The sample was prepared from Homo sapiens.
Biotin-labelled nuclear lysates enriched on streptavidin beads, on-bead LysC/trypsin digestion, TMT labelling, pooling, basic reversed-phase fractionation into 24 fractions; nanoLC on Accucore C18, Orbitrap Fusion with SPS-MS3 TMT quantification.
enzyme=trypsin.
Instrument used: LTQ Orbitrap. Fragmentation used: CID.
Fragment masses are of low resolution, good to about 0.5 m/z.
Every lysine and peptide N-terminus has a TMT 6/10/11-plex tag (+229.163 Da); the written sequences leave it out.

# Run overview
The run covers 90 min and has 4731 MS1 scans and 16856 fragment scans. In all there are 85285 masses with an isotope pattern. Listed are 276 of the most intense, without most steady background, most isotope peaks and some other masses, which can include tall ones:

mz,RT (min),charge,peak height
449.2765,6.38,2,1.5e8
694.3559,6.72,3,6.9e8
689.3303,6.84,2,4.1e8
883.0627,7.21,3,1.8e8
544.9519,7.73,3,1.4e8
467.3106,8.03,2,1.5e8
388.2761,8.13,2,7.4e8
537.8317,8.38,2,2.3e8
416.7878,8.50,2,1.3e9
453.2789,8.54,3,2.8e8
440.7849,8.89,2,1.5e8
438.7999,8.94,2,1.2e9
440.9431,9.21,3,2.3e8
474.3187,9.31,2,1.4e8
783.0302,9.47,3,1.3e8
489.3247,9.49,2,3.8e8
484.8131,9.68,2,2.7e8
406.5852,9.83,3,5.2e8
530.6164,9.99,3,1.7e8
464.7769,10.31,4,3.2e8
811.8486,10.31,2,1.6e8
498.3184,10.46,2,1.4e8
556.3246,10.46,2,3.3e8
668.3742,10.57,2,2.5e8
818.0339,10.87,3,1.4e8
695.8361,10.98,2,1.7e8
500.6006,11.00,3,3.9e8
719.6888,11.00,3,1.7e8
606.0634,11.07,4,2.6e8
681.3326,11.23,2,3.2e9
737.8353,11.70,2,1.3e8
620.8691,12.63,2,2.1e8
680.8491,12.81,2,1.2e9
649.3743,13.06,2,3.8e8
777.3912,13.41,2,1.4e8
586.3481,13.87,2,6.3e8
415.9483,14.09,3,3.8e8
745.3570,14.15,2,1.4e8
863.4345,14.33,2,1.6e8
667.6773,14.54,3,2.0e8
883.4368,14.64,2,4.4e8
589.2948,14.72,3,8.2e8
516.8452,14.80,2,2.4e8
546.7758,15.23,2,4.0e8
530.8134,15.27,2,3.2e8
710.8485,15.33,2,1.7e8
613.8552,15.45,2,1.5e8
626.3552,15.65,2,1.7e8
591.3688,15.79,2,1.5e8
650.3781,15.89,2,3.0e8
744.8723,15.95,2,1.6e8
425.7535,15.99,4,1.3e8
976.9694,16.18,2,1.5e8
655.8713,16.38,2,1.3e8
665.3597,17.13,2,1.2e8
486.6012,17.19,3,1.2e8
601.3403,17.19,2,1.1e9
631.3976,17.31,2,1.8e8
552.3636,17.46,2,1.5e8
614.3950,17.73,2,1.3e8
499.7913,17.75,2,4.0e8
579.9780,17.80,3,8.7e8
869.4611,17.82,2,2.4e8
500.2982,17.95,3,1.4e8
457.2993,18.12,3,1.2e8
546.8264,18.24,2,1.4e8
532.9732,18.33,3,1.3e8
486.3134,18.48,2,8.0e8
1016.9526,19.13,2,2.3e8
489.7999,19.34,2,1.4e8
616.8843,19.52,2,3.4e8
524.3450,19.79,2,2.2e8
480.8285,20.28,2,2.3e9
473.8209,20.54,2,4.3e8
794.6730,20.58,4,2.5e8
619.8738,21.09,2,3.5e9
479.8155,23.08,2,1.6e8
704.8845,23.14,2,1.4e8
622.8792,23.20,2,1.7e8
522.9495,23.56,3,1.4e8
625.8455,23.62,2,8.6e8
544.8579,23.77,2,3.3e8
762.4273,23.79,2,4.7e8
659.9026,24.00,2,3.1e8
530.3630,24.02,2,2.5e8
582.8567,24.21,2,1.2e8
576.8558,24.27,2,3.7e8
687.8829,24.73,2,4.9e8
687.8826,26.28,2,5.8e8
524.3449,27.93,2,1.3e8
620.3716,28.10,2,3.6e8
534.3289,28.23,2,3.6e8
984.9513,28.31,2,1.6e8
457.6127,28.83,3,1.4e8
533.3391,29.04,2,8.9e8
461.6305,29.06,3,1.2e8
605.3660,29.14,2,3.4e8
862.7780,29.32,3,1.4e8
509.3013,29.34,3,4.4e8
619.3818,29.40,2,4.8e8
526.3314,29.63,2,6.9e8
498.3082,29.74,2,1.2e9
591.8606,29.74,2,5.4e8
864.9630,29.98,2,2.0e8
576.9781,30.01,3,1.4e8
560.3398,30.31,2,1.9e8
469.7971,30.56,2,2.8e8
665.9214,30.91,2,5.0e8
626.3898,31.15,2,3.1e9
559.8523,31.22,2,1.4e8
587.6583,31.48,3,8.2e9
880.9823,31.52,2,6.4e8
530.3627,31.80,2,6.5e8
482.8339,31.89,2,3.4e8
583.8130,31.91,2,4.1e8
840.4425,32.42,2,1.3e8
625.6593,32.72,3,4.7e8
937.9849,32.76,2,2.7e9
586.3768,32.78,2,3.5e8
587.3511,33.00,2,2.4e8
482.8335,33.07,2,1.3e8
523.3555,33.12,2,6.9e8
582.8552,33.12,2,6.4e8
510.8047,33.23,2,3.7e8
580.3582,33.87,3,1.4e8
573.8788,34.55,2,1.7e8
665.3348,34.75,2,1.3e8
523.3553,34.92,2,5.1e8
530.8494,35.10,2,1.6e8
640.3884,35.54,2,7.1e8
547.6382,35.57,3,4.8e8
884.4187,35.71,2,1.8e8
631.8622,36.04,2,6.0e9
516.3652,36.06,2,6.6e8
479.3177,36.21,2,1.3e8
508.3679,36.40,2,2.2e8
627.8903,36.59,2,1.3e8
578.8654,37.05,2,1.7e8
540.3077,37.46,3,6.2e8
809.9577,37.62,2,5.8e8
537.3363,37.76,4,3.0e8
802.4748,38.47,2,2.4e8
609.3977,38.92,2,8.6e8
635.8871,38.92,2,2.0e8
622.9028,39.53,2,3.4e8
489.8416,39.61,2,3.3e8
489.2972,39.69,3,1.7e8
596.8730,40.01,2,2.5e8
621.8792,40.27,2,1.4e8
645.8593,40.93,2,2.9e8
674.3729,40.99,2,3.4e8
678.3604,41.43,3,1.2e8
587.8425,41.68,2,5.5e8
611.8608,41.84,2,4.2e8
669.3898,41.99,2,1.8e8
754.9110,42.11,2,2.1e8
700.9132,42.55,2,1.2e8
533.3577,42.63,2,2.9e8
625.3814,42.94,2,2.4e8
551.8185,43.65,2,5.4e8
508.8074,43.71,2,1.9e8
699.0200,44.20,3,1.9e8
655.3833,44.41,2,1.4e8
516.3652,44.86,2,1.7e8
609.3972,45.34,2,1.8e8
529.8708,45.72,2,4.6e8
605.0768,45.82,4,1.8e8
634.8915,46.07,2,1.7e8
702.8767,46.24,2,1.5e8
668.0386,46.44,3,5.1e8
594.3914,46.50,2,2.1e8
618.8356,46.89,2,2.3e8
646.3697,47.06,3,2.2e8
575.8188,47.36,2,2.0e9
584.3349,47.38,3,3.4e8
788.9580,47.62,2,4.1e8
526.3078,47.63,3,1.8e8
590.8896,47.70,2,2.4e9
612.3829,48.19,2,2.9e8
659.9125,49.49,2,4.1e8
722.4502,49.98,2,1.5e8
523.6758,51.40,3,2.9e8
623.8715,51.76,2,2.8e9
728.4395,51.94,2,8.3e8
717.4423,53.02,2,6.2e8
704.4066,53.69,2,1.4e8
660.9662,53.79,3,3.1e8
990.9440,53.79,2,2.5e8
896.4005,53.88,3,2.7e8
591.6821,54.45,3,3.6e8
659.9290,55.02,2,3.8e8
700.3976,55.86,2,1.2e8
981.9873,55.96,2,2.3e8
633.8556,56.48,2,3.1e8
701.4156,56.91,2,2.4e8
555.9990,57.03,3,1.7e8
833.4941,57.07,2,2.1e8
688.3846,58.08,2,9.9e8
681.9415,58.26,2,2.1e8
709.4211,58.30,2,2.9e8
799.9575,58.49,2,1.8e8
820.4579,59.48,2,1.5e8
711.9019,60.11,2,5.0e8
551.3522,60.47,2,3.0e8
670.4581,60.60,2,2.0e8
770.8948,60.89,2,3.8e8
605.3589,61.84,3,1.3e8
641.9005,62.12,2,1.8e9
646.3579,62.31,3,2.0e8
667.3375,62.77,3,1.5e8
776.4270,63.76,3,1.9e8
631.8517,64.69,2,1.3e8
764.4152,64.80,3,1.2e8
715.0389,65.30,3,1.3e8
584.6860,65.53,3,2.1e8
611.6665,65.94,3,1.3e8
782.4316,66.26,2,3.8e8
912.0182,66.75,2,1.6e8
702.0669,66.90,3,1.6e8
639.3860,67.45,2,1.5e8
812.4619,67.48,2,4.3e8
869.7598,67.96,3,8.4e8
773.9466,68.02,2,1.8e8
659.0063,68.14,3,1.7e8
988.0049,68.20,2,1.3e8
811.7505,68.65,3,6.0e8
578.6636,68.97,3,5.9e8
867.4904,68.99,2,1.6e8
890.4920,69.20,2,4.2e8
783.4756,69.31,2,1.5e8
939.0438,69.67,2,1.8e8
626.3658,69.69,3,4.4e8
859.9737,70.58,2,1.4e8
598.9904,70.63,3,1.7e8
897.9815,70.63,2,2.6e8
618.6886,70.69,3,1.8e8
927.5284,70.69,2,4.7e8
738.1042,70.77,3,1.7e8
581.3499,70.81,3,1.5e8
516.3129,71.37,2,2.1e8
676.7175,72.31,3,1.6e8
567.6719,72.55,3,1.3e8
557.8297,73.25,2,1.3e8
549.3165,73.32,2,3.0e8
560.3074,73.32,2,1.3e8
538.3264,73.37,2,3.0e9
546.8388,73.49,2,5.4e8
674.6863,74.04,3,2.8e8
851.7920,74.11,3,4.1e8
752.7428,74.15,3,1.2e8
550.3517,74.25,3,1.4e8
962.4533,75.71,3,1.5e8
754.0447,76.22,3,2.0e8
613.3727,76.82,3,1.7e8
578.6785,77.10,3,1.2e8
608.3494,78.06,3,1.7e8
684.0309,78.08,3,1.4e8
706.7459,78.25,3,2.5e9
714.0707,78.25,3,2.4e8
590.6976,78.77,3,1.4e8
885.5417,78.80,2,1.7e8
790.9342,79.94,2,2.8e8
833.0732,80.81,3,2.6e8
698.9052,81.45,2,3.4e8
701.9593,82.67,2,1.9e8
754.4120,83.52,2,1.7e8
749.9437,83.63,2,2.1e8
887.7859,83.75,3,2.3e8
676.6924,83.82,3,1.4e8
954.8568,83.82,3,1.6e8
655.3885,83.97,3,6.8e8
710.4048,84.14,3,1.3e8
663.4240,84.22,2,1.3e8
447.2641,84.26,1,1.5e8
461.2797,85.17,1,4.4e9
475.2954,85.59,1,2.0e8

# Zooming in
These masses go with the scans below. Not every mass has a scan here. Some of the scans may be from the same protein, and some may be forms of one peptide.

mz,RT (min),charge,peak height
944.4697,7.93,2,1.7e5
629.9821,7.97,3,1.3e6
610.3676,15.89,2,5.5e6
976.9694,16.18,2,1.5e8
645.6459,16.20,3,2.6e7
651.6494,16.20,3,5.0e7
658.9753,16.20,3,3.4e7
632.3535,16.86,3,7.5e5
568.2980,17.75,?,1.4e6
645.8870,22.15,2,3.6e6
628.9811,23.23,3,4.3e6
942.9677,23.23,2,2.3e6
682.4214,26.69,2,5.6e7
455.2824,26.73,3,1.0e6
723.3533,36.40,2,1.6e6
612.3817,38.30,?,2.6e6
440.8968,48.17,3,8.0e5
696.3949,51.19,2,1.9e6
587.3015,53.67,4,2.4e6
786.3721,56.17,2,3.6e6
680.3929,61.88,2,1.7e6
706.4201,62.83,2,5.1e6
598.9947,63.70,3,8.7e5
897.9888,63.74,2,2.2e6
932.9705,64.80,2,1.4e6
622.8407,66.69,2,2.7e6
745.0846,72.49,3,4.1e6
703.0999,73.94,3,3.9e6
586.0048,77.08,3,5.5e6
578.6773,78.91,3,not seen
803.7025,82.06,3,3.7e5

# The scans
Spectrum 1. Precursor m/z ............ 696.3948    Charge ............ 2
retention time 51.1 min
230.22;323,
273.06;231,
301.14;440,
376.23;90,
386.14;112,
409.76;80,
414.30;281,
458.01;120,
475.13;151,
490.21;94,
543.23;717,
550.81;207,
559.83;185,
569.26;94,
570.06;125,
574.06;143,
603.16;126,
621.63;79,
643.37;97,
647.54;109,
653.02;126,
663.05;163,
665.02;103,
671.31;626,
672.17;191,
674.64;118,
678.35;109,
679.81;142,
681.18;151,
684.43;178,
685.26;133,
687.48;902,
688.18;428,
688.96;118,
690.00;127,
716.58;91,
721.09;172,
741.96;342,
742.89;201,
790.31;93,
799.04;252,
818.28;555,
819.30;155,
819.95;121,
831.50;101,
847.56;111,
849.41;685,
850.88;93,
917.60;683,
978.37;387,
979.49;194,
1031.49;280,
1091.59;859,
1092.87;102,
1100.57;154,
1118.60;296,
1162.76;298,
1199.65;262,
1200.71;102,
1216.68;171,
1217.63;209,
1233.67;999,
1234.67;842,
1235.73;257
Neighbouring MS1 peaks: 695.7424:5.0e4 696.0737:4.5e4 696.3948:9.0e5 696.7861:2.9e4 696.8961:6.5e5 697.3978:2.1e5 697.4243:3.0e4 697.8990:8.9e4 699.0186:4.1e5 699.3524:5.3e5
Peak annotations: y4 = 475.13; y7 +QFV = 849.41; y8 +E = 978.37; y9 +L = 1091.59; b1 +A = 301.14; b2 +L = 414.30; b3 +E = 543.23; b4 +Q = 671.31; b5 +F = 818.28; b6 +V = 917.60; b7 +N = 1031.49; b8 +S = 1118.60; b9 +V = 1217.63; b8-H2O = 1100.57; b9-H2O = 1199.65; a1 = 273.06; a2 = 386.14; a4 = 643.37; precursor-H2O++ = 687.48; precursor-NH3++ = 688.18; b4 iso1 = 672.17; b5 iso1 = 819.30; y8 iso1 = 979.49; b9-H2O iso1 = 1200.71
Candidate: ALEQFVNSVR (secure, 99%)
Protein: COP9 signalosome complex subunit 3 (COPS3, Q9UNS2)

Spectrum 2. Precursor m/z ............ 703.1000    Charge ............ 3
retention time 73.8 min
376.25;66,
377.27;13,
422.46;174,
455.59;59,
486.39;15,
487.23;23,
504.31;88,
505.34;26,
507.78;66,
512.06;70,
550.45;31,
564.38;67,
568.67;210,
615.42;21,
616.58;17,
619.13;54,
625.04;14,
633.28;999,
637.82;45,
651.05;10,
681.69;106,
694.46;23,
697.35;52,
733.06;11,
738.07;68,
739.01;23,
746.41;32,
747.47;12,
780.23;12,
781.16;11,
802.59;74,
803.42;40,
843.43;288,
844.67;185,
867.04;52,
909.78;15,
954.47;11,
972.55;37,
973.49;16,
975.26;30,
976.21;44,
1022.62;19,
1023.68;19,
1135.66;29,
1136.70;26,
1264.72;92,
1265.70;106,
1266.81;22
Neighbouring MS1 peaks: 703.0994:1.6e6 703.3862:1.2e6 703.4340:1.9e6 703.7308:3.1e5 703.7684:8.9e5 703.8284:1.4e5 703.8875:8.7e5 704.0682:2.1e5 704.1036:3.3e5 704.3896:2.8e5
Peak annotations: y1 +K = 376.25; y2 +Q = 504.31; y3 +E = 633.28; y4 +I = 746.41; y5 +P = 843.43; y5++ = 422.46; y6 +E = 972.55; b7 = 1022.62; b7++ = 512.06; b8 +L = 1135.66; b8++ = 568.67; b9 +E = 1264.72; b10++ +P = 681.69; b11++ +I = 738.07; b12++ +E = 802.59; y3-H2O = 615.42; y1 iso1 = 377.27; y2 iso1 = 505.34; y4 iso1 = 747.47; y6 iso1 = 973.49; b8 iso1 = 1136.70
Candidate: IRPALELLEPIEQK (secure, 99%)
Protein: Rab GDP dissociation inhibitor beta (GDI2, P50395)

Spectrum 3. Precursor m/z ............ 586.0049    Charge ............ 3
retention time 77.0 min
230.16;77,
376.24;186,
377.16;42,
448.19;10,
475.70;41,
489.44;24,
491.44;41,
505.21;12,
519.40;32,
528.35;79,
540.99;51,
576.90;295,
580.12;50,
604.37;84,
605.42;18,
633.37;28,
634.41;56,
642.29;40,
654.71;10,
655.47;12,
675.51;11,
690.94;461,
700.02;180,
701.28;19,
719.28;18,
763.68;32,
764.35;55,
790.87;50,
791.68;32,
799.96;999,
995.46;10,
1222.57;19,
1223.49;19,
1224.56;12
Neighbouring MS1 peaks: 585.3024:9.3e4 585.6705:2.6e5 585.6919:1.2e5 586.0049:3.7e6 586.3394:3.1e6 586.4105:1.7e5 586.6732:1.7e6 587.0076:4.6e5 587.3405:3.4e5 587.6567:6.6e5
Peak annotations: y1 +K = 376.24; y2 +D = 491.44; y3 +L = 604.37; b8++ = 576.90; b9++ +L = 633.37; precursor-H2O+++ = 580.12; y3 iso1 = 605.42
Candidate: FAQVVLQDLDK with a sodium ion in place of a proton (+21.982 Da) (unlocalised) (uncertain, 40%)
Protein: Heat shock 70 kDa protein 14 (HSPA14, Q0VDF9), if the peptide is right

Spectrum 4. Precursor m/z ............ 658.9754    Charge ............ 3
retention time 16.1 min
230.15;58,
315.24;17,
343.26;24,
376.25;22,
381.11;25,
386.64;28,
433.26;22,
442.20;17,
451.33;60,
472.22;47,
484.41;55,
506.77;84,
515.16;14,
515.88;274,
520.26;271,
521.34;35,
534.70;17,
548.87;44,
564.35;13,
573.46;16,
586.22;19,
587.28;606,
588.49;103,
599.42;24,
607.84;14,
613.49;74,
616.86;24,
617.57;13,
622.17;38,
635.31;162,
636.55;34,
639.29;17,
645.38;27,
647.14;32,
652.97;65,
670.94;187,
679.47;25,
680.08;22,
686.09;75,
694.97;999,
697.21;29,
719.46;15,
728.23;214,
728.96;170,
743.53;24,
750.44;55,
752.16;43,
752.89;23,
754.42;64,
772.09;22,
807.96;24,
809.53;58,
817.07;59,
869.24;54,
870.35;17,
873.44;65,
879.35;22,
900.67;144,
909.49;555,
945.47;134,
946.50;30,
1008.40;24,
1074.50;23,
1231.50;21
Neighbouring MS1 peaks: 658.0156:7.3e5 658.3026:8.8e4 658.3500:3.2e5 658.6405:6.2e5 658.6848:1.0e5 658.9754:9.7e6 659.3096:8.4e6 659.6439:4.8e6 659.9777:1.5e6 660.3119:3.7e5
Peak annotations: y1 +K = 376.25; y2 +G = 433.26; y3 +S = 520.26; y4 +D = 635.31; y5++ +D[+21.9819] = 386.64; y6++ +E = 451.33; y7++ +E = 515.88; y9++ +SD = 616.86; y10++ +G = 645.38; y11++ +V = 694.97; b1 +I = 343.26; b2 +E = 472.22; b3 +D = 587.28; b7 = 945.47; b8 +E = 1074.50; b10++ +ED[+21.9819] = 670.94; b11++ +D = 728.23; y7-H2O++ = 506.77; a1 = 315.24; y3 iso1 = 521.34; b7 iso1 = 946.50
Candidate: IEDVGSDEEDDSGK with a sodium ion in place of a proton (+21.982 Da) (unlocalised) (probable, 90%)
Protein: Heat shock protein HSP 90-beta (HSP90AB1, P08238) (or a close relative)

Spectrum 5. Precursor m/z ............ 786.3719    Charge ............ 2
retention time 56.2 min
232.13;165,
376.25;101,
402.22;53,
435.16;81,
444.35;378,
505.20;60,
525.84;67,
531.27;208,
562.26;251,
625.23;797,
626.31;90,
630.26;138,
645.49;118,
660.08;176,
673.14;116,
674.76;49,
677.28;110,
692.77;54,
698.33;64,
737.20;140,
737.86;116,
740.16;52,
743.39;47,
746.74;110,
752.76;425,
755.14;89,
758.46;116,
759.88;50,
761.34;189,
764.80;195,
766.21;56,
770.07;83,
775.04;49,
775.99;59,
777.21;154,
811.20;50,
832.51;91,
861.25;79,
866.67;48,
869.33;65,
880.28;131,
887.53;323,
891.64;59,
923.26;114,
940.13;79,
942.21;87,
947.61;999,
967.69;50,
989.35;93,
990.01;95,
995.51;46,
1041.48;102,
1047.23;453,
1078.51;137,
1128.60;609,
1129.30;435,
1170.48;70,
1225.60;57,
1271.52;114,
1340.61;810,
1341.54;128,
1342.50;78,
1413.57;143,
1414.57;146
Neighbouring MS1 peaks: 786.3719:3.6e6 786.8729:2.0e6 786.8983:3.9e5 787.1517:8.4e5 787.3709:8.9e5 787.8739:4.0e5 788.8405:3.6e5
Peak annotations: y2 +GR = 232.13; y5 +MFD = 625.23; y6 +D = 740.16; y7 +A = 811.20; y9 +VM = 1041.48; y10 +E = 1170.48; y11 +T = 1271.52; b2 +AT = 402.22; b3 +E = 531.27; b4 +V = 630.26; b5 +M = 761.34; b6 +A = 832.51; b7 +D = 947.61; b8 +M = 1078.51; b9 +F = 1225.60; b10 +D = 1340.61; b5-H2O = 743.39; precursor-H2O++ = 777.21; y5 iso1 = 626.31; b10 iso1 = 1341.54
Candidate: ATEVMADMFDGR (secure, 99%)
Protein: Testis-specific Y-encoded-like protein 6 (TSPYL6, Q8N831)

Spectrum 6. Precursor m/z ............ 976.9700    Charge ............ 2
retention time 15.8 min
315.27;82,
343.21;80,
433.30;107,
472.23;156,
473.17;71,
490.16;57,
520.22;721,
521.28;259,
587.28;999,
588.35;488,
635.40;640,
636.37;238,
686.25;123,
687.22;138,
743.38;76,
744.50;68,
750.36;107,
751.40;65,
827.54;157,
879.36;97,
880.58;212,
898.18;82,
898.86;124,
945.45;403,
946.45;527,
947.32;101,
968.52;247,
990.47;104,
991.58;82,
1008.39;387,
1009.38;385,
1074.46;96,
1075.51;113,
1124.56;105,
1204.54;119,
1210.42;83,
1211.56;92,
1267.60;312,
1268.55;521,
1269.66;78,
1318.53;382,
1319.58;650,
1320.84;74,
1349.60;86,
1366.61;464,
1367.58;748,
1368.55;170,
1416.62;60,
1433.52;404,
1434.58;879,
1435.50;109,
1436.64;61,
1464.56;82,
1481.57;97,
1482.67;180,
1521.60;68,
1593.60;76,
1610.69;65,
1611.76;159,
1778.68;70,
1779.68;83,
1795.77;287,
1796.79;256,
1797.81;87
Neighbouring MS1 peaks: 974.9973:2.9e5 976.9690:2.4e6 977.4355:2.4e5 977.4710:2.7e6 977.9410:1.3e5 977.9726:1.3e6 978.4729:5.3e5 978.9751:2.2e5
Relative to scan 4, this peptide measures about 21.98 Da lighter. The peaks in common include that scan's b1, b2, b3, b7, b8, y2, y3 and y4.
Peak annotations: y2 +GK = 433.30; y3 +S = 520.22; y4 +D = 635.40; y5 +D = 750.36; y6 +E = 879.36; y7 +E = 1008.39; y9 +SD = 1210.42; y10 +G = 1267.60; y11 +V = 1366.61; y12 +D = 1481.57; y13 +E = 1610.69; b1 +I = 343.21; b2 +E = 472.23; b3 +D = 587.28; b4 +V = 686.25; b5 +G = 743.38; b7 +SD = 945.45; b8 +E = 1074.46; b10 +ED = 1318.53; b11 +D = 1433.52; y7-H2O = 990.47; y11-NH3 = 1349.60; y12-NH3 = 1464.56; y13-NH3 = 1593.60; b11-NH3 = 1416.62; a1 = 315.27; y3 iso1 = 521.28; b3 iso1 = 588.35; y4 iso1 = 636.37; y5 iso1 = 751.40; y7-H2O iso1 = 991.58
Candidate: IEDVGSDEEDDSGK (secure, 99%)
Protein: Heat shock protein HSP 90-beta (HSP90AB1, P08238) (or a close relative)

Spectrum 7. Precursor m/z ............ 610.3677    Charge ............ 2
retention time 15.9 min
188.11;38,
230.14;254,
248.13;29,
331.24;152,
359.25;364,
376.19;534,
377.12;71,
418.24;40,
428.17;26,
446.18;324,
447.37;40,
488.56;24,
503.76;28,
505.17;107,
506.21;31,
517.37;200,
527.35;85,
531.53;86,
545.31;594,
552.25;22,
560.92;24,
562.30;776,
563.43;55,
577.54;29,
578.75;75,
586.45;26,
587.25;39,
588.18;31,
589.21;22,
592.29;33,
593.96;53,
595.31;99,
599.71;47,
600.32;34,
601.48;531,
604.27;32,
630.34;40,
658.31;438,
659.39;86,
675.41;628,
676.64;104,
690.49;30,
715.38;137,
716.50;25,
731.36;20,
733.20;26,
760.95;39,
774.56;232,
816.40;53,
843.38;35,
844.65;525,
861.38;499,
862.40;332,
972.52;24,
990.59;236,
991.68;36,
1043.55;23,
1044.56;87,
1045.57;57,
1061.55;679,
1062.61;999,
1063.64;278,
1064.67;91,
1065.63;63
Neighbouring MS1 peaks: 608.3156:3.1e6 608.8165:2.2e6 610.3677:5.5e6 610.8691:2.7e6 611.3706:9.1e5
Peak annotations: y1 +K = 376.19; y2 +E = 505.17; y3 +G = 562.30; y4 +L = 675.41; y5 +V = 774.56; y6 +S = 861.38; b1 +E = 359.25; b2 +S = 446.18; b3 +V = 545.31; b4 +L = 658.31; b5 +G = 715.38; b6 +E = 844.65; y6-H2O = 843.38; b2-H2O = 428.17; b3-H2O = 527.35; a1 = 331.24; a2 = 418.24; a3 = 517.37; a4 = 630.34; a6 = 816.40; precursor-H2O++ = 601.48; y1 iso1 = 377.12; b2 iso1 = 447.37; y2 iso1 = 506.21; y3 iso1 = 563.43; b4 iso1 = 659.39; b5 iso1 = 716.50; y6 iso1 = 862.40
Candidate: ESVLGEK (secure, 99%)
Protein: Stonin-2 (STON2, Q8WXE9)

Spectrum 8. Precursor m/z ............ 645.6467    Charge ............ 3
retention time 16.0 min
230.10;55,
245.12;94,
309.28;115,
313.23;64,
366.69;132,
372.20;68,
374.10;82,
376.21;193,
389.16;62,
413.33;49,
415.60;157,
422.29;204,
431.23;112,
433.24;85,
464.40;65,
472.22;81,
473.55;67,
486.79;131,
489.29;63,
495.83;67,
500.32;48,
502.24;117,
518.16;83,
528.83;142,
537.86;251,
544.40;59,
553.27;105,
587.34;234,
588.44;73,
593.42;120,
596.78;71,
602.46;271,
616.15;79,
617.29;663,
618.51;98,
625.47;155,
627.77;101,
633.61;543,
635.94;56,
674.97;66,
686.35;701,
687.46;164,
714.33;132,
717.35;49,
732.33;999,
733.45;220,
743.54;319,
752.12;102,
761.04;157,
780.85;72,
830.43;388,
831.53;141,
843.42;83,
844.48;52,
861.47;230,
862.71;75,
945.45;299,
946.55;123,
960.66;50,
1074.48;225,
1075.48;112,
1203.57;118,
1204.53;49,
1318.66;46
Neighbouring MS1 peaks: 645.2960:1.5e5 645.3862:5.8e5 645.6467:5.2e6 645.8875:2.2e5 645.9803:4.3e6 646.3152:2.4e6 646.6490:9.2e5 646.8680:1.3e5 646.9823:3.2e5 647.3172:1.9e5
Compared with scan 6, the neutral mass is about 18.01 Da lighter. The peaks in common include that scan's b2, b3, b4, b7, b8, b10 and y2. Shifted by that mass: that scan's y3 to 502.24, y4 to 617.29, y5 to 732.33, y6 to 861.47.
Peak annotations: y1 +K = 376.21; y2 +G = 433.24; y3 +S[-18.0106] = 502.24; y4 +D = 617.29; y4++ = 309.28; y5 +D = 732.33; y5++ = 366.69; y6 +E = 861.47; y6++ = 431.23; y7++ +E = 495.83; y8++ +D = 553.27; y9++ +S = 596.78; y10++ +G = 625.47; y11++ +V = 674.97; b2 +IE = 472.22; b3 +D = 587.34; b4 +V = 686.35; b5++ +G = 372.20; b6 +S = 830.43; b7 +D = 945.45; b8 +E = 1074.48; b8++ = 537.86; b9 +E = 1203.57; b9++ = 602.46; b10 +D = 1318.66; b11++ +D = 717.35; b12++ +S[-18.0106] = 752.12; y5-H2O = 714.33; y6-H2O = 843.42; y7-H2O++ = 486.79; y8-H2O++ = 544.40; y10-H2O++ = 616.15; b7-H2O++ = 464.40; b8-H2O++ = 528.83; b9-H2O++ = 593.42; b3 iso1 = 588.44; b4 iso1 = 687.46; y5 iso1 = 733.45; b6 iso1 = 831.53; y6-H2O iso1 = 844.48; b7 iso1 = 946.55; b8 iso1 = 1075.48; b9 iso1 = 1204.53
Candidate: IEDVGSDEEDDS[-18.0106]GK (probable, 85%); else IEDVGSDEEDD[-18.0106]SGK (outside chance, 5%)
Too few site-determining ions to place the modification firmly.
Protein: Heat shock protein HSP 90-beta (HSP90AB1, P08238) (or a close relative)

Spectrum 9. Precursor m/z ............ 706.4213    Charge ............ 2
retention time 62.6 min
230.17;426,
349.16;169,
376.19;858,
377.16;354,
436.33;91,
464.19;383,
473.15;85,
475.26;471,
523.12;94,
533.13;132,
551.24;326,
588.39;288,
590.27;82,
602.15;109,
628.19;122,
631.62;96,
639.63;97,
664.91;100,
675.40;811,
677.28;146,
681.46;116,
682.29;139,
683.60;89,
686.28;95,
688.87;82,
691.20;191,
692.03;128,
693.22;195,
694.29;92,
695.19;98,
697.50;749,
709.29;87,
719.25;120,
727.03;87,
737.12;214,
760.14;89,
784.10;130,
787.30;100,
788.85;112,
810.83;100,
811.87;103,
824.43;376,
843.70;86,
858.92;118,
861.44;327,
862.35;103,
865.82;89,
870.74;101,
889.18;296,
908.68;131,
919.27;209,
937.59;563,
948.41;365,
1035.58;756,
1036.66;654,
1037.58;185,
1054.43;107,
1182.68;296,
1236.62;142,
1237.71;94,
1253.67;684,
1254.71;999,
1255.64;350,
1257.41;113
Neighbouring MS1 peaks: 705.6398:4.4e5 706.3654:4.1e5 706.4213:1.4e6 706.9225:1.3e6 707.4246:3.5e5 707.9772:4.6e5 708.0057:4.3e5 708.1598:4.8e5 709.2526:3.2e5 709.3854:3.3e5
Peak annotations: y1 +K = 376.19; y2 +V = 475.26; y3 +L = 588.39; y4 +S = 675.40; y5 +W = 861.44; y6 +S = 948.41; y7 +S = 1035.58; b2 +FS = 464.19; b3 +S = 551.24; b5 +WS = 824.43; b3-H2O = 533.13; b4-H2O = 719.25; a1 = 349.16; a2 = 436.33; a4 = 709.29; precursor-H2O++ = 697.50; y5 iso1 = 862.35
Candidate: FSSWSLVK (secure, 99%)
Protein: Nonsense-mediated mRNA decay factor SMG8 (SMG8, Q8ND04)

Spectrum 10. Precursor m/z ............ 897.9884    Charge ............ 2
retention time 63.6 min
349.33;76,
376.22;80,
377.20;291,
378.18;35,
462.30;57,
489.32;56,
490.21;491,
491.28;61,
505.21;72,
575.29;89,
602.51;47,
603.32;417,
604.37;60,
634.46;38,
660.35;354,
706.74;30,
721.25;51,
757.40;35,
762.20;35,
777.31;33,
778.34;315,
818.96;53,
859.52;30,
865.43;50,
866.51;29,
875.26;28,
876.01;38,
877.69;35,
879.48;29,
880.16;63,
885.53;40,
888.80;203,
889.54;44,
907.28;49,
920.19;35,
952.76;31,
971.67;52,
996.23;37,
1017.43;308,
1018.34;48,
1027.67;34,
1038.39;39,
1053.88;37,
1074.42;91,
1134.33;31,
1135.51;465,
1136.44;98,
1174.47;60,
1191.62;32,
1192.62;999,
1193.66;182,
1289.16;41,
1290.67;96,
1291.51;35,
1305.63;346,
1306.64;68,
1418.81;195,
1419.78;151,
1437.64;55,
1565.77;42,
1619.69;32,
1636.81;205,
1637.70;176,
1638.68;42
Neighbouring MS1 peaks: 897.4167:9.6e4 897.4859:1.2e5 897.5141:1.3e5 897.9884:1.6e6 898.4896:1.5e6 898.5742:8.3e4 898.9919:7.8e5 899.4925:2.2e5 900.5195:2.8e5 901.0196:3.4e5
Peak annotations: y1 +K = 376.22; y2 +E = 505.21; y3 +E = 634.46; y4 +S = 721.25; y5 +G = 778.34; y6 +E = 907.28; y7 +M = 1038.39; y8 +P = 1135.51; y9 +G = 1192.62; y10 +L = 1305.63; y11 +L = 1418.81; b1 +F = 377.20; b2 +L = 490.21; b3 +L = 603.32; b4 +G = 660.35; b5 +P = 757.40; b7 +ME = 1017.43; b8 +G = 1074.42; b10 +SE = 1290.67; y9-H2O = 1174.47; a1 = 349.33; a2 = 462.30; a3 = 575.29; precursor-H2O++ = 888.80; b1 iso1 = 378.18; b2 iso1 = 491.28; b3 iso1 = 604.37; b7 iso1 = 1018.34; y8 iso1 = 1136.44; y9 iso1 = 1193.66; b10 iso1 = 1291.51; y10 iso1 = 1306.64
Candidate: FLLGPMEGSEEK (secure, 99%)
Protein: Pseudouridylate synthase TRUB2, mitochondrial (TRUB2, O95900)

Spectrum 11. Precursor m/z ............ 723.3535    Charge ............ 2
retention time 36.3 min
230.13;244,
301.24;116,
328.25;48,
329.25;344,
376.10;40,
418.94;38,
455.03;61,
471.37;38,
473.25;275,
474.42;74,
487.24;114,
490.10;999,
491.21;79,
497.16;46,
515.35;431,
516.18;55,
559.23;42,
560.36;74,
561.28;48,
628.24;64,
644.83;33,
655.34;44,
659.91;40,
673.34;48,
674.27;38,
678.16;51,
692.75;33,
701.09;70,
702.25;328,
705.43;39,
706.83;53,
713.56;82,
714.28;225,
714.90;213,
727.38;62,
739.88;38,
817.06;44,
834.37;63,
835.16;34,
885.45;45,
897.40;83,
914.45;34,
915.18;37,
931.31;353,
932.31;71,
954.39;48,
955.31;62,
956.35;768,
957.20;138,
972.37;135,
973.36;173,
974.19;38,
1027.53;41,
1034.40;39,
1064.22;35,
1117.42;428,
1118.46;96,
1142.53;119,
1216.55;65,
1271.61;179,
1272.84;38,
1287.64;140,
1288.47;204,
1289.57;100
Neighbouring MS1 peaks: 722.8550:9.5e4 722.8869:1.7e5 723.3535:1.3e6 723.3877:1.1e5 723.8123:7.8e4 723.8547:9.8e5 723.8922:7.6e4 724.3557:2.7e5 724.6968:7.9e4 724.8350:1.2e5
Peak annotations: y3 +WER = 490.10; y6 +DND = 834.37; y7 +P = 931.31; y8 +W = 1117.42; y8++ = 559.23; b1 +V = 329.25; b2 +W = 515.35; b4 +PD = 727.38; b6 +ND = 956.35; b7 +W = 1142.53; b8 +E = 1271.61; y3-NH3 = 473.25; y5-NH3 = 702.25; y7-NH3 = 914.45; b2-H2O = 497.16; a1 = 301.24; a2 = 487.24; precursor-H2O++ = 714.28; y3-NH3 iso1 = 474.42; y3 iso1 = 491.21; b2 iso1 = 516.18; y7 iso1 = 932.31; b6 iso1 = 957.20; y8 iso1 = 1118.46
Candidate: VWPDNDWER (secure, 99%)
Protein: U11/U12 small nuclear ribonucleoprotein 35 kDa protein (SNRNP35, Q16560)

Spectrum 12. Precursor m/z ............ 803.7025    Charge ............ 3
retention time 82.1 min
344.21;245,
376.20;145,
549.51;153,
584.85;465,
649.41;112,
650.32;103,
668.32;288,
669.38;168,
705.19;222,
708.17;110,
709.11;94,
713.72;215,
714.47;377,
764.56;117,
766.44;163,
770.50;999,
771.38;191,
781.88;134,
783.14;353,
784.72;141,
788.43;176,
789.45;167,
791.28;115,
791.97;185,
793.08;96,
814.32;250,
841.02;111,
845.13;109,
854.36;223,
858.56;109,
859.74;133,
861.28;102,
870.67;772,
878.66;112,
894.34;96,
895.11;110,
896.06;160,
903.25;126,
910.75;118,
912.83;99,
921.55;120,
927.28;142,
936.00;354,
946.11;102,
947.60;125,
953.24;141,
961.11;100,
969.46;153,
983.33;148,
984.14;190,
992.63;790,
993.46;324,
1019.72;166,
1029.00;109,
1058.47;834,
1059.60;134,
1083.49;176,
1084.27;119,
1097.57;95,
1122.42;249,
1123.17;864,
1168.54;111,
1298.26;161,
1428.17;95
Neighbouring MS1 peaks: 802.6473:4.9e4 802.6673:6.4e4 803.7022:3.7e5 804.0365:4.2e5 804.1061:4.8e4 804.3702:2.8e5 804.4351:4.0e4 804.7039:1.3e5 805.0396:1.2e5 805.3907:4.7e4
Peak annotations: y6 = 783.14; y8 +IS = 983.33; b1 +N = 344.21; b6 = 854.36; b7 +D = 969.46; b8 +Q = 1097.57; b9 +A = 1168.54; b9++ = 584.85; b10++ +E = 649.41; b11++ +E = 713.72; b12++ +I = 770.50; b13++ +S = 814.32; b15++ +DE = 936.00; b16++ +L = 992.63; b17++ +M = 1058.47; b18++ +E = 1122.42; y5 or b4 = 668.32
Candidate: NPNLGEDQAEEISDELMEF (probable, 90%)
Protein: M-phase inducer phosphatase 3 (CDC25C, P30307)

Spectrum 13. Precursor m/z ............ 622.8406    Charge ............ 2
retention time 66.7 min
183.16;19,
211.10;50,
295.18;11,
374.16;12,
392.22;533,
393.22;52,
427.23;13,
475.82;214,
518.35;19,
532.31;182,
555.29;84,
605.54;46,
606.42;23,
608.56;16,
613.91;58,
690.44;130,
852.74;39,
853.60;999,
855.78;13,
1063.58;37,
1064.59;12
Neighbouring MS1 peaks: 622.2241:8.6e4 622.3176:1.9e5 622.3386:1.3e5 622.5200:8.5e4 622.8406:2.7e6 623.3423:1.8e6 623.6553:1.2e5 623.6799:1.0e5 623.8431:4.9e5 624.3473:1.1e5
Peak annotations: y2 +LY = 295.18; y3 +P = 392.22; y4 +Y = 555.29; b4 = 690.44; b5 +Y = 853.60; b7 +PL = 1063.58; precursor-H2O++ = 613.91; y3 iso1 = 393.22; b7 iso1 = 1064.59
Candidate: SPYLYPLY (secure, 99%)
Protein: Rab GDP dissociation inhibitor beta (GDI2, P50395) (or a close relative)

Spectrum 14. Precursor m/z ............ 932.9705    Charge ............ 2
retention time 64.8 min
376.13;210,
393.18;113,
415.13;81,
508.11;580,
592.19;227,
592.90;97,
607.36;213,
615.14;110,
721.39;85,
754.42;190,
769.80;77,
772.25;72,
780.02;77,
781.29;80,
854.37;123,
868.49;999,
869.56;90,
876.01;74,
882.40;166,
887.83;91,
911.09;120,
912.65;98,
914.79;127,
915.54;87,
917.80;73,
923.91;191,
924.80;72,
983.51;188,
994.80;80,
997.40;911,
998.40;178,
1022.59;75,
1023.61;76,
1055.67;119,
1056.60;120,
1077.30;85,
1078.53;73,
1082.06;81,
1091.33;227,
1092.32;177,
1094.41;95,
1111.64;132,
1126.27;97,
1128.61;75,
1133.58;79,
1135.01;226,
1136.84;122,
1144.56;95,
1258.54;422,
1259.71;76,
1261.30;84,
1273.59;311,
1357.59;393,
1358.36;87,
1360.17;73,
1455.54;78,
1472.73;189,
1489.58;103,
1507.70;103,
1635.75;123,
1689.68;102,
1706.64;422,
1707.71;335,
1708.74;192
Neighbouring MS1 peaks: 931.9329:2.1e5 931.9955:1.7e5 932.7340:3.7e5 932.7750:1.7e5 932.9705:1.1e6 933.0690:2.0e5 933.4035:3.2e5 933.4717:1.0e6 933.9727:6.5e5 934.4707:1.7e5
Peak annotations: y1 +K = 376.13; y3 +SE = 592.19; y4 +E = 721.39; y5 +F = 868.49; y6 +D = 983.51; y7 +Q = 1111.64; y8 +F = 1258.54; y9 +V = 1357.59; y10 +D = 1472.73; b1 +Y = 393.18; b2 +D = 508.11; b3 +V = 607.36; b4 +F = 754.42; b5 +Q = 882.40; b6 +D = 997.40; b7 +F = 1144.56; b8 +E = 1273.59; b10 +SE = 1489.58; y7-NH3 = 1094.41; y10-NH3 = 1455.54; precursor-H2O++ = 923.91; y5 iso1 = 869.56; b6 iso1 = 998.40; y8 iso1 = 1259.71
Candidate: YDVFQDFESEK (secure, 99%)
Protein: Cytoplasmic dynein 2 light intermediate chain 1 (DYNC2LI1, Q8TCX1)

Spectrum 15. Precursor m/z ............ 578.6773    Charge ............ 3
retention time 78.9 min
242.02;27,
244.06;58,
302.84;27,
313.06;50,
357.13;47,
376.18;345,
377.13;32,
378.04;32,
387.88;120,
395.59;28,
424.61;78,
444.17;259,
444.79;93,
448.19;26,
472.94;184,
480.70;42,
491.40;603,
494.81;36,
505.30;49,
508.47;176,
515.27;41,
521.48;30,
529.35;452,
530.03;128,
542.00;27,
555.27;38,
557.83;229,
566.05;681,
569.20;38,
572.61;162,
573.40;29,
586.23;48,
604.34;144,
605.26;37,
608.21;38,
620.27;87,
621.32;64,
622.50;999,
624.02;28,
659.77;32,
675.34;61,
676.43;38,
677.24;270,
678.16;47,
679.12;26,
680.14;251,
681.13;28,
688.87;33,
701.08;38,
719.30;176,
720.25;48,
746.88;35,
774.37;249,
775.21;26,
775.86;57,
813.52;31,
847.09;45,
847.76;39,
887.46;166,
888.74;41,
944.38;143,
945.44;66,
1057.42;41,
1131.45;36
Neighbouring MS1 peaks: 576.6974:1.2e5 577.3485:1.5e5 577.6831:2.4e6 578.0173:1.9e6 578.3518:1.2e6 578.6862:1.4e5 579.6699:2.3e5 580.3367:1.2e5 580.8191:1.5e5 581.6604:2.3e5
Peak annotations: y1 +K = 376.18; y2 +D = 491.40; y3 +L = 604.34; y4 +D = 719.30; y6++ +LQ = 480.70; y7++ +V = 530.03; b2 +FA = 448.19; b4 +QV = 675.34; b5 +V = 774.37; b5++ = 387.88; b6 +L = 887.46; b6++ = 444.17; b7++ +Q = 508.47; b8++ +D = 566.05; b9++ +L = 622.50; b10++ +D = 680.14; precursor-H2O+++ = 572.61; y3 iso1 = 605.26; y4 iso1 = 720.25; b5 iso1 = 775.21
Candidate: FAQVVLQDLDK (secure, 99%)
Protein: Heat shock 70 kDa protein 14 (HSPA14, Q0VDF9)

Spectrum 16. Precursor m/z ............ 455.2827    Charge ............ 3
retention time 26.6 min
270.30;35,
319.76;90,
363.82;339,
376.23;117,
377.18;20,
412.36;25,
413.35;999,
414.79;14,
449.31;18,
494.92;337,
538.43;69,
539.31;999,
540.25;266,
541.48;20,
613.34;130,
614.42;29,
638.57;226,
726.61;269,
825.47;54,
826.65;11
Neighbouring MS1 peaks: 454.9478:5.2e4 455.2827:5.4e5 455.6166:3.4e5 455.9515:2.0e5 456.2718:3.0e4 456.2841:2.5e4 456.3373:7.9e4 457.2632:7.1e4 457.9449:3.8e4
Peak annotations: y1 +K = 376.23; y2 +Y = 539.31; y2++ = 270.30; y3 +V = 638.57; y3++ = 319.76; b4 = 613.34; b5 +I = 726.61; b5++ = 363.82; b6 +V = 825.47; b6++ = 413.35; b7++ +Y = 494.92; y1 iso1 = 377.18; y2 iso1 = 540.25; b4 iso1 = 614.42; b6 iso1 = 826.65
Candidate: APTNIVYK (secure, 99%)
Protein: Replication protein A 32 kDa subunit (RPA2, P15927)

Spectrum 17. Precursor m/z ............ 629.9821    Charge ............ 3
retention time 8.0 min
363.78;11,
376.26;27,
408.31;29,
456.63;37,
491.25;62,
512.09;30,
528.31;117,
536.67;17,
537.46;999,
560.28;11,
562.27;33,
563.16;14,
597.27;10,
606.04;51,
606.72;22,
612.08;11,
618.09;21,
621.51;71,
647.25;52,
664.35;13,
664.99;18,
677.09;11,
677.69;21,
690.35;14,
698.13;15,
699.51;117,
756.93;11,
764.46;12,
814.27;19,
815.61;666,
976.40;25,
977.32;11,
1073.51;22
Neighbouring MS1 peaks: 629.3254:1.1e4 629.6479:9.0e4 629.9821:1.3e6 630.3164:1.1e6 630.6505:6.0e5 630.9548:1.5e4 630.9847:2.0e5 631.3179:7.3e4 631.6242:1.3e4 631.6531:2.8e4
Peak annotations: y1 +K = 376.26; y2 +D = 491.25; y3 +A = 562.27; y7 = 976.40; y8 +P = 1073.51; y8++ = 537.46; y10++ +PA = 621.51; b3 +NES = 560.28; b4 +S = 647.25; b6 +PA = 815.61; b6++ = 408.31; b7++ +P = 456.63; b10++ +PDS = 606.72; y8-H2O++ = 528.31; b12++ or y12-H2O++ = 699.51; y3 iso1 = 563.16; y7 iso1 = 977.32
Candidate: NESSPAPPDSDADK (secure, 99%)
Protein: Nonsense-mediated mRNA decay factor SMG8 (SMG8, Q8ND04)

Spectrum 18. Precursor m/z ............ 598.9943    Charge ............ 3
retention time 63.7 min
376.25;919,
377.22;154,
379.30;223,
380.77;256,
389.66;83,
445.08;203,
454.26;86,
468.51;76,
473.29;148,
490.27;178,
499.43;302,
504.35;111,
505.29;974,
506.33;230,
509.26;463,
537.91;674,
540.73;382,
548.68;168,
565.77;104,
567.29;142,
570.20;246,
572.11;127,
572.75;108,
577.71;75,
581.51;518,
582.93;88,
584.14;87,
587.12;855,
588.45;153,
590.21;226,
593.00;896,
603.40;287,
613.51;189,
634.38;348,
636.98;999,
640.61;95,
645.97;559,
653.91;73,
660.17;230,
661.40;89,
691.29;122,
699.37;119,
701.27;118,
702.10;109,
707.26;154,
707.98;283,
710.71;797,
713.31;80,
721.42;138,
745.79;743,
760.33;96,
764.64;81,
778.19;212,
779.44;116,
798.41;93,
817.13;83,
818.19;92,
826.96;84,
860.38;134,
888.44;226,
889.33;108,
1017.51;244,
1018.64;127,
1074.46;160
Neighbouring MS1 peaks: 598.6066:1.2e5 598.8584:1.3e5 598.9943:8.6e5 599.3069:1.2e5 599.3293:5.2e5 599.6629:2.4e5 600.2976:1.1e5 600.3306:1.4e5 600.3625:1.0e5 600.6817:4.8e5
Same neutral mass as scan 10, at another charge and at about the same time. Recurring here: scan 10's b2, b3, b7, b8, y1, y2, y3 and y4.
Peak annotations: y1 +K = 376.25; y2 +E = 505.29; y3 +E = 634.38; y4 +S = 721.42; y5++ +G = 389.66; y6++ +E = 454.26; b2 +FL = 490.27; b3 +L = 603.40; b6 +GPM = 888.44; b7 +E = 1017.51; b7++ = 509.26; b8 +G = 1074.46; b8++ = 537.91; b9++ +S = 581.51; b10++ +E = 645.97; b11++ +E = 710.71; y5-H2O = 760.33; b10-H2O++ = 636.98; precursor-H2O+++ = 593.00; y2 iso1 = 506.33; b6 iso1 = 889.33; b7 iso1 = 1018.64
Candidate: FLLGPMEGSEEK (secure, 99%)
Protein: Pseudouridylate synthase TRUB2, mitochondrial (TRUB2, O95900)

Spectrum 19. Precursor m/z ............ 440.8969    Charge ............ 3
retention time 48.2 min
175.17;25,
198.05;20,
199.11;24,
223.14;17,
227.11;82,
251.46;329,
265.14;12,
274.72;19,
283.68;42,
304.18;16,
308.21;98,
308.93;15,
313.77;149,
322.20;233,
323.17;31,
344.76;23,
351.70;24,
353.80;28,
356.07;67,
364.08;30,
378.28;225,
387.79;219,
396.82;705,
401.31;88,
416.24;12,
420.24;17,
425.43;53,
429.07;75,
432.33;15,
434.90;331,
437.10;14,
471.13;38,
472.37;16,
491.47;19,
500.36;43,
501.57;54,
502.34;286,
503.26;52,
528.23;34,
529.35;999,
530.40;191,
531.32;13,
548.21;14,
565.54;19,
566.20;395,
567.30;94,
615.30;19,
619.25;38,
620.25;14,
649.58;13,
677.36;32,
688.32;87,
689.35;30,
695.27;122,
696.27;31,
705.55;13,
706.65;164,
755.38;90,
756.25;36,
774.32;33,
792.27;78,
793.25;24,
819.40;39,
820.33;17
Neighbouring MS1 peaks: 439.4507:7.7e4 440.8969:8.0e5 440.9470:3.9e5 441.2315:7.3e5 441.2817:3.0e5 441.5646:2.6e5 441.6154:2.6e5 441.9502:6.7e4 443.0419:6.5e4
Peak annotations: y1 +R = 175.17; y2 +F = 322.20; y4 +ED = 566.20; y4++ = 283.68; y5 +E = 695.27; y6 +P = 792.27; y6++ = 396.82; b2 +WL = 529.35; b3++ +P = 313.77; b4 +E = 755.38; b4++ = 378.28; b6++ +ED = 500.36; y6-H2O = 774.32; y6-H2O++ = 387.79; precursor-H2O+++ = 434.90; b2 iso1 = 530.40; y4 iso1 = 567.30; y5 iso1 = 696.27; b4 iso1 = 756.25; y6 iso1 = 793.25
Candidate: WLPEEDFR (secure, 99%)
Protein: RNA-binding protein 12B (RBM12B, Q8IXT5)

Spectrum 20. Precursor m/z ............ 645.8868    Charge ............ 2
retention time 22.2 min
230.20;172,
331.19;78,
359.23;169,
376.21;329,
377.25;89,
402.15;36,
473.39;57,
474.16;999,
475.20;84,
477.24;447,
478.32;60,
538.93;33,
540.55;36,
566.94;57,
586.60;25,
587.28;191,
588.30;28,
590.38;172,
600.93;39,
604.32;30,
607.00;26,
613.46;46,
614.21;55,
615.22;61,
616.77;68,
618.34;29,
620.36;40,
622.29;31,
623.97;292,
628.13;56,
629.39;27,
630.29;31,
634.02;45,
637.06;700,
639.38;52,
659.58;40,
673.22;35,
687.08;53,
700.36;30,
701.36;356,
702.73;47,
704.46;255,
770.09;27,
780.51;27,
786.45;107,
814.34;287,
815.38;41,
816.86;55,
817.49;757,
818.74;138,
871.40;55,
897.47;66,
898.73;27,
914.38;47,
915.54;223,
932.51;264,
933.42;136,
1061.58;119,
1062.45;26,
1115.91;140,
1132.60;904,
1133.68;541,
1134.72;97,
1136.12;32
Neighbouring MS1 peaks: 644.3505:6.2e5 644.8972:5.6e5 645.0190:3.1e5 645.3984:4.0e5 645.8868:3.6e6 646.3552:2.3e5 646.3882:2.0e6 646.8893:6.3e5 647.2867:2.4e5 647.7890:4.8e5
Peak annotations: y1 +K = 376.21; y2 +T = 477.24; y3 +I = 590.38; y4 +N = 704.46; y5 +L = 817.49; y6 +D = 932.51; b2 +ED = 474.16; b3 +L = 587.28; b4 +N = 701.36; b5 +I = 814.34; b6-H2O = 897.47; a1 = 331.19; a5 = 786.45; b1 or y1-NH3 = 359.23; b6 or y6-NH3 = 915.54; precursor-H2O++ = 637.06; y1 iso1 = 377.25; b2 iso1 = 475.20; y2 iso1 = 478.32; b3 iso1 = 588.30; b5 iso1 = 815.38; y6 iso1 = 933.42
Candidate: EDLNITK (secure, 99%)
Protein: Metalloendopeptidase OMA1, mitochondrial (OMA1, Q96E52)

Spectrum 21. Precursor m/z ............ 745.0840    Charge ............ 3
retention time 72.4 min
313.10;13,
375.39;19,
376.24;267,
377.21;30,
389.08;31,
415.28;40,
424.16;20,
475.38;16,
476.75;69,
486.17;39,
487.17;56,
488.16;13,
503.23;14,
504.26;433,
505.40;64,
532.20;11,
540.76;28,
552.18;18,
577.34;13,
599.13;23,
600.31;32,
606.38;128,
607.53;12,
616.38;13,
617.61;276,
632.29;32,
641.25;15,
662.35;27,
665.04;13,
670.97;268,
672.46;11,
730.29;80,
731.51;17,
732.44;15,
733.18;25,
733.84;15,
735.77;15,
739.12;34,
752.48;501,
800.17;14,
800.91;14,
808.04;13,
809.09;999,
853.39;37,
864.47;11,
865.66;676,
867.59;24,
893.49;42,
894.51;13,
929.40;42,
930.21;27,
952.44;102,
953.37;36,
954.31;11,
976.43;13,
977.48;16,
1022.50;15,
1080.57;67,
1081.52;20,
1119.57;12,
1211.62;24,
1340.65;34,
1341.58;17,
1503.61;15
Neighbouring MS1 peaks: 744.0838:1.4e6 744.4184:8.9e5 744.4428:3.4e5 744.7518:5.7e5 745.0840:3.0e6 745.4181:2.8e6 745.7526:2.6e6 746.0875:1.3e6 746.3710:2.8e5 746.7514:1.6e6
Peak annotations: y1 +K = 376.24; y2 +Q = 504.26; y4 +LL = 730.29; y5 +Y = 893.49; b2 +GQ = 415.28; b6 = 853.39; b7 +V = 952.44; b7++ = 476.75; b8 +Q = 1080.57; b8++ = 540.76; b9 +M = 1211.62; b9++ = 606.38; b10 +E = 1340.65; b10++ = 670.97; b11++ +Y = 752.48; b12++ +L = 809.09; b13++ +L = 865.66; b14++ +Q = 929.40; y2-H2O = 486.17; y2-NH3 = 487.17; y3-NH3 = 600.31; y8-H2O++ = 632.29; y1 iso1 = 377.21; y2-NH3 iso1 = 488.16; y2 iso1 = 505.40; y5 iso1 = 894.51; b7 iso1 = 953.37; b8 iso1 = 1081.52; b10 iso1 = 1341.58
Candidate: GQPNLNVQMEYLLQK (secure, 99%)
Protein: Thyroid transcription factor 1-associated protein 26 (CCDC59, Q9P031)

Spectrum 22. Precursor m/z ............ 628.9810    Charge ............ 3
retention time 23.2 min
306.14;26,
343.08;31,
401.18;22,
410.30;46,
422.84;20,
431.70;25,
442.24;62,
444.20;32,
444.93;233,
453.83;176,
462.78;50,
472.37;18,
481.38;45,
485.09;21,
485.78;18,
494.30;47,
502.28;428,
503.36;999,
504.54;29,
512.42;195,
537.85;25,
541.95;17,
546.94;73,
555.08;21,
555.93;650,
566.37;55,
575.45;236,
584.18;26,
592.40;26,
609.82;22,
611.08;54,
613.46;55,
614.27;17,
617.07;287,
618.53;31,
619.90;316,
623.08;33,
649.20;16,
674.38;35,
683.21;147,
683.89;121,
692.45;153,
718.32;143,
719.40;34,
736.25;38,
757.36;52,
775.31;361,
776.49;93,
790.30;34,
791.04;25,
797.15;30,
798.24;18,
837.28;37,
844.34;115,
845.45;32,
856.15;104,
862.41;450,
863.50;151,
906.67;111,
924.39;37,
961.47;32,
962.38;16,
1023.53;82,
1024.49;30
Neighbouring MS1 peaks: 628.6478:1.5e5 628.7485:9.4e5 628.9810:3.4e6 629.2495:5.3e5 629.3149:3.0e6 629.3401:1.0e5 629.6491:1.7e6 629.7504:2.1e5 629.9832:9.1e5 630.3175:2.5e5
Peak annotations: y2 +MR = 306.14; y4 +PV = 502.28; y6 +SE = 718.32; y7 +G = 775.31; y8 +S = 862.41; y8++ = 431.70; y9 +V = 961.47; y9++ = 481.38; b4 = 592.40; b8 = 924.39; b8++ = 462.78; b9 +V = 1023.53; b9++ = 512.42; b10++ +S = 555.93; b13++ +GSE = 692.45; b16++ +PVM = 856.15; y7-H2O = 757.36; y8-H2O = 844.34; b8-H2O++ = 453.83; b9-H2O++ = 503.36; y11++ or b11-H2O++ = 575.45; y6 iso1 = 719.40; y7 iso1 = 776.49; y8-H2O iso1 = 845.45; y8 iso1 = 863.50; y9 iso1 = 962.38; b9 iso1 = 1024.49
Candidate: GASFGSTSVSGSEPVMR (secure, 99%)
Protein: Stonin-2 (STON2, Q8WXE9)

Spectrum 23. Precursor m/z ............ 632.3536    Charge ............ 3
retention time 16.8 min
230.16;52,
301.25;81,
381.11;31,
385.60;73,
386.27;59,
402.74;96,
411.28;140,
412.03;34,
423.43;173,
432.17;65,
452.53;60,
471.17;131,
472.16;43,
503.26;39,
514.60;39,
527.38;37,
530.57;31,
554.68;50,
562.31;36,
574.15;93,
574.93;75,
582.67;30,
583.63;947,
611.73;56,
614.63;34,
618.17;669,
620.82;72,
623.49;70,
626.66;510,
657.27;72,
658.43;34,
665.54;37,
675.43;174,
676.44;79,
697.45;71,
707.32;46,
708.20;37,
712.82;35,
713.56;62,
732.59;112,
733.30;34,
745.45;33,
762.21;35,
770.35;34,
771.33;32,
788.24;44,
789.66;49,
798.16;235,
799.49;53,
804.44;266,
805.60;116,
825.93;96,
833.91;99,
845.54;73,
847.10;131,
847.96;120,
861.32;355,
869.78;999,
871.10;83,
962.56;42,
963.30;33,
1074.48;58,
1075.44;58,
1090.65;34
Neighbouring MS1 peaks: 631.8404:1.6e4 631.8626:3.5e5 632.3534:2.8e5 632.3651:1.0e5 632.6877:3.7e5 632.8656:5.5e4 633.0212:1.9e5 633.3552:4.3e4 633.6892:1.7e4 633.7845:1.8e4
Peak annotations: y4 = 471.17; y7++ +PPR = 411.28; y15++ = 732.59; y16++ +M = 798.16; b1 +A = 301.25; b3 +MA = 503.26; b5 +AT = 675.43; b7 +LG = 845.54; b7++ = 423.43; b15++ = 825.93; b16++ +A = 861.32; y7-NH3 = 804.44; y9-NH3 = 962.56; y11-NH3 = 1090.65; precursor-H2O+++ = 626.66; y4 iso1 = 472.16; b5 iso1 = 676.44; y7-NH3 iso1 = 805.60
Candidate: AMAATLGAGTPPRPQAR (secure, 99%)
Protein: Epiplakin (EPPK1, P58107)

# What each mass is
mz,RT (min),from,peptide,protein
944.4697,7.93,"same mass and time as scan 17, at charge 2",NESSPAPPDSDADK,SMG8
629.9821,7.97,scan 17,NESSPAPPDSDADK,SMG8
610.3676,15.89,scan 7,ESVLGEK,STON2
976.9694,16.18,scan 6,IEDVGSDEEDDSGK,HSP90AB1 (or a close relative)
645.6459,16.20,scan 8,IEDVGSDEEDDS[-18.0106]GK (site uncertain),HSP90AB1 (or a close relative)
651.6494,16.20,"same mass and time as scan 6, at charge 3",IEDVGSDEEDDSGK,HSP90AB1 (or a close relative)
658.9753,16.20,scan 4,"IEDVGSDEEDDSGK and a sodium ion in place of a proton (+21.982 Da), position not fixed by the fragments",HSP90AB1 (or a close relative)
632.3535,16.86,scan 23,AMAATLGAGTPPRPQAR,EPPK1
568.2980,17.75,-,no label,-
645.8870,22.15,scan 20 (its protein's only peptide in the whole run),EDLNITK,OMA1 (rests on one peptide)
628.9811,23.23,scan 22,GASFGSTSVSGSEPVMR,STON2
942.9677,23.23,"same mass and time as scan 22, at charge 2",GASFGSTSVSGSEPVMR,STON2
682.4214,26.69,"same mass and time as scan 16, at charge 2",APTNIVYK,RPA2
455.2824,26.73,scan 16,APTNIVYK,RPA2
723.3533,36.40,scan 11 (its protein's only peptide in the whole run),VWPDNDWER,SNRNP35 (rests on one peptide)
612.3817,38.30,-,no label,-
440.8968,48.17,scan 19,WLPEEDFR,RBM12B
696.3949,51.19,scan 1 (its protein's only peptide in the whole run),ALEQFVNSVR,COPS3 (rests on one peptide)
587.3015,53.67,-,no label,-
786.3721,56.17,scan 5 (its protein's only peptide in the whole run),ATEVMADMFDGR,TSPYL6 (rests on one peptide)
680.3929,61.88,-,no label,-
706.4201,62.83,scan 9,FSSWSLVK,SMG8
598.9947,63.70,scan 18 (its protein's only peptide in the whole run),FLLGPMEGSEEK,TRUB2 (rests on one peptide)
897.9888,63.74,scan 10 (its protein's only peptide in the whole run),FLLGPMEGSEEK,TRUB2 (rests on one peptide)
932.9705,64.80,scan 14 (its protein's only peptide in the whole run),YDVFQDFESEK,DYNC2LI1 (rests on one peptide)
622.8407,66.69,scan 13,SPYLYPLY,GDI2 (or a close relative)
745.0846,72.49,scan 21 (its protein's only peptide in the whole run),GQPNLNVQMEYLLQK,CCDC59 (rests on one peptide)
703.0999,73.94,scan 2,IRPALELLEPIEQK,GDI2
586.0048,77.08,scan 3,FAQVVLQDLDK + a sodium ion in place of a proton (+21.982 Da) (site open) (only a guess),"HSPA14, if the peptide is right"
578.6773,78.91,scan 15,FAQVVLQDLDK,HSPA14
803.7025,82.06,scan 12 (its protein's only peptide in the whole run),NPNLGEDQAEEISDELMEF,CDC25C (rests on one peptide)

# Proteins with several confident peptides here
- Scans 2 and 13: 2 peptides of Rab GDP dissociation inhibitor beta (GDI2, P50395). These scans cover residues 222-229 and 366-379 of its 445 residues. 1 of the peptides could also come from a close relative.
- Scans 7 and 22: 2 peptides of Stonin-2 (STON2, Q8WXE9). These scans cover residues 745-751 and 760-776 of its 905 residues.
- Scans 9 and 17: 2 peptides of Nonsense-mediated mRNA decay factor SMG8 (SMG8, Q8ND04). These scans cover residues 665-678 and 763-770 of its 991 residues.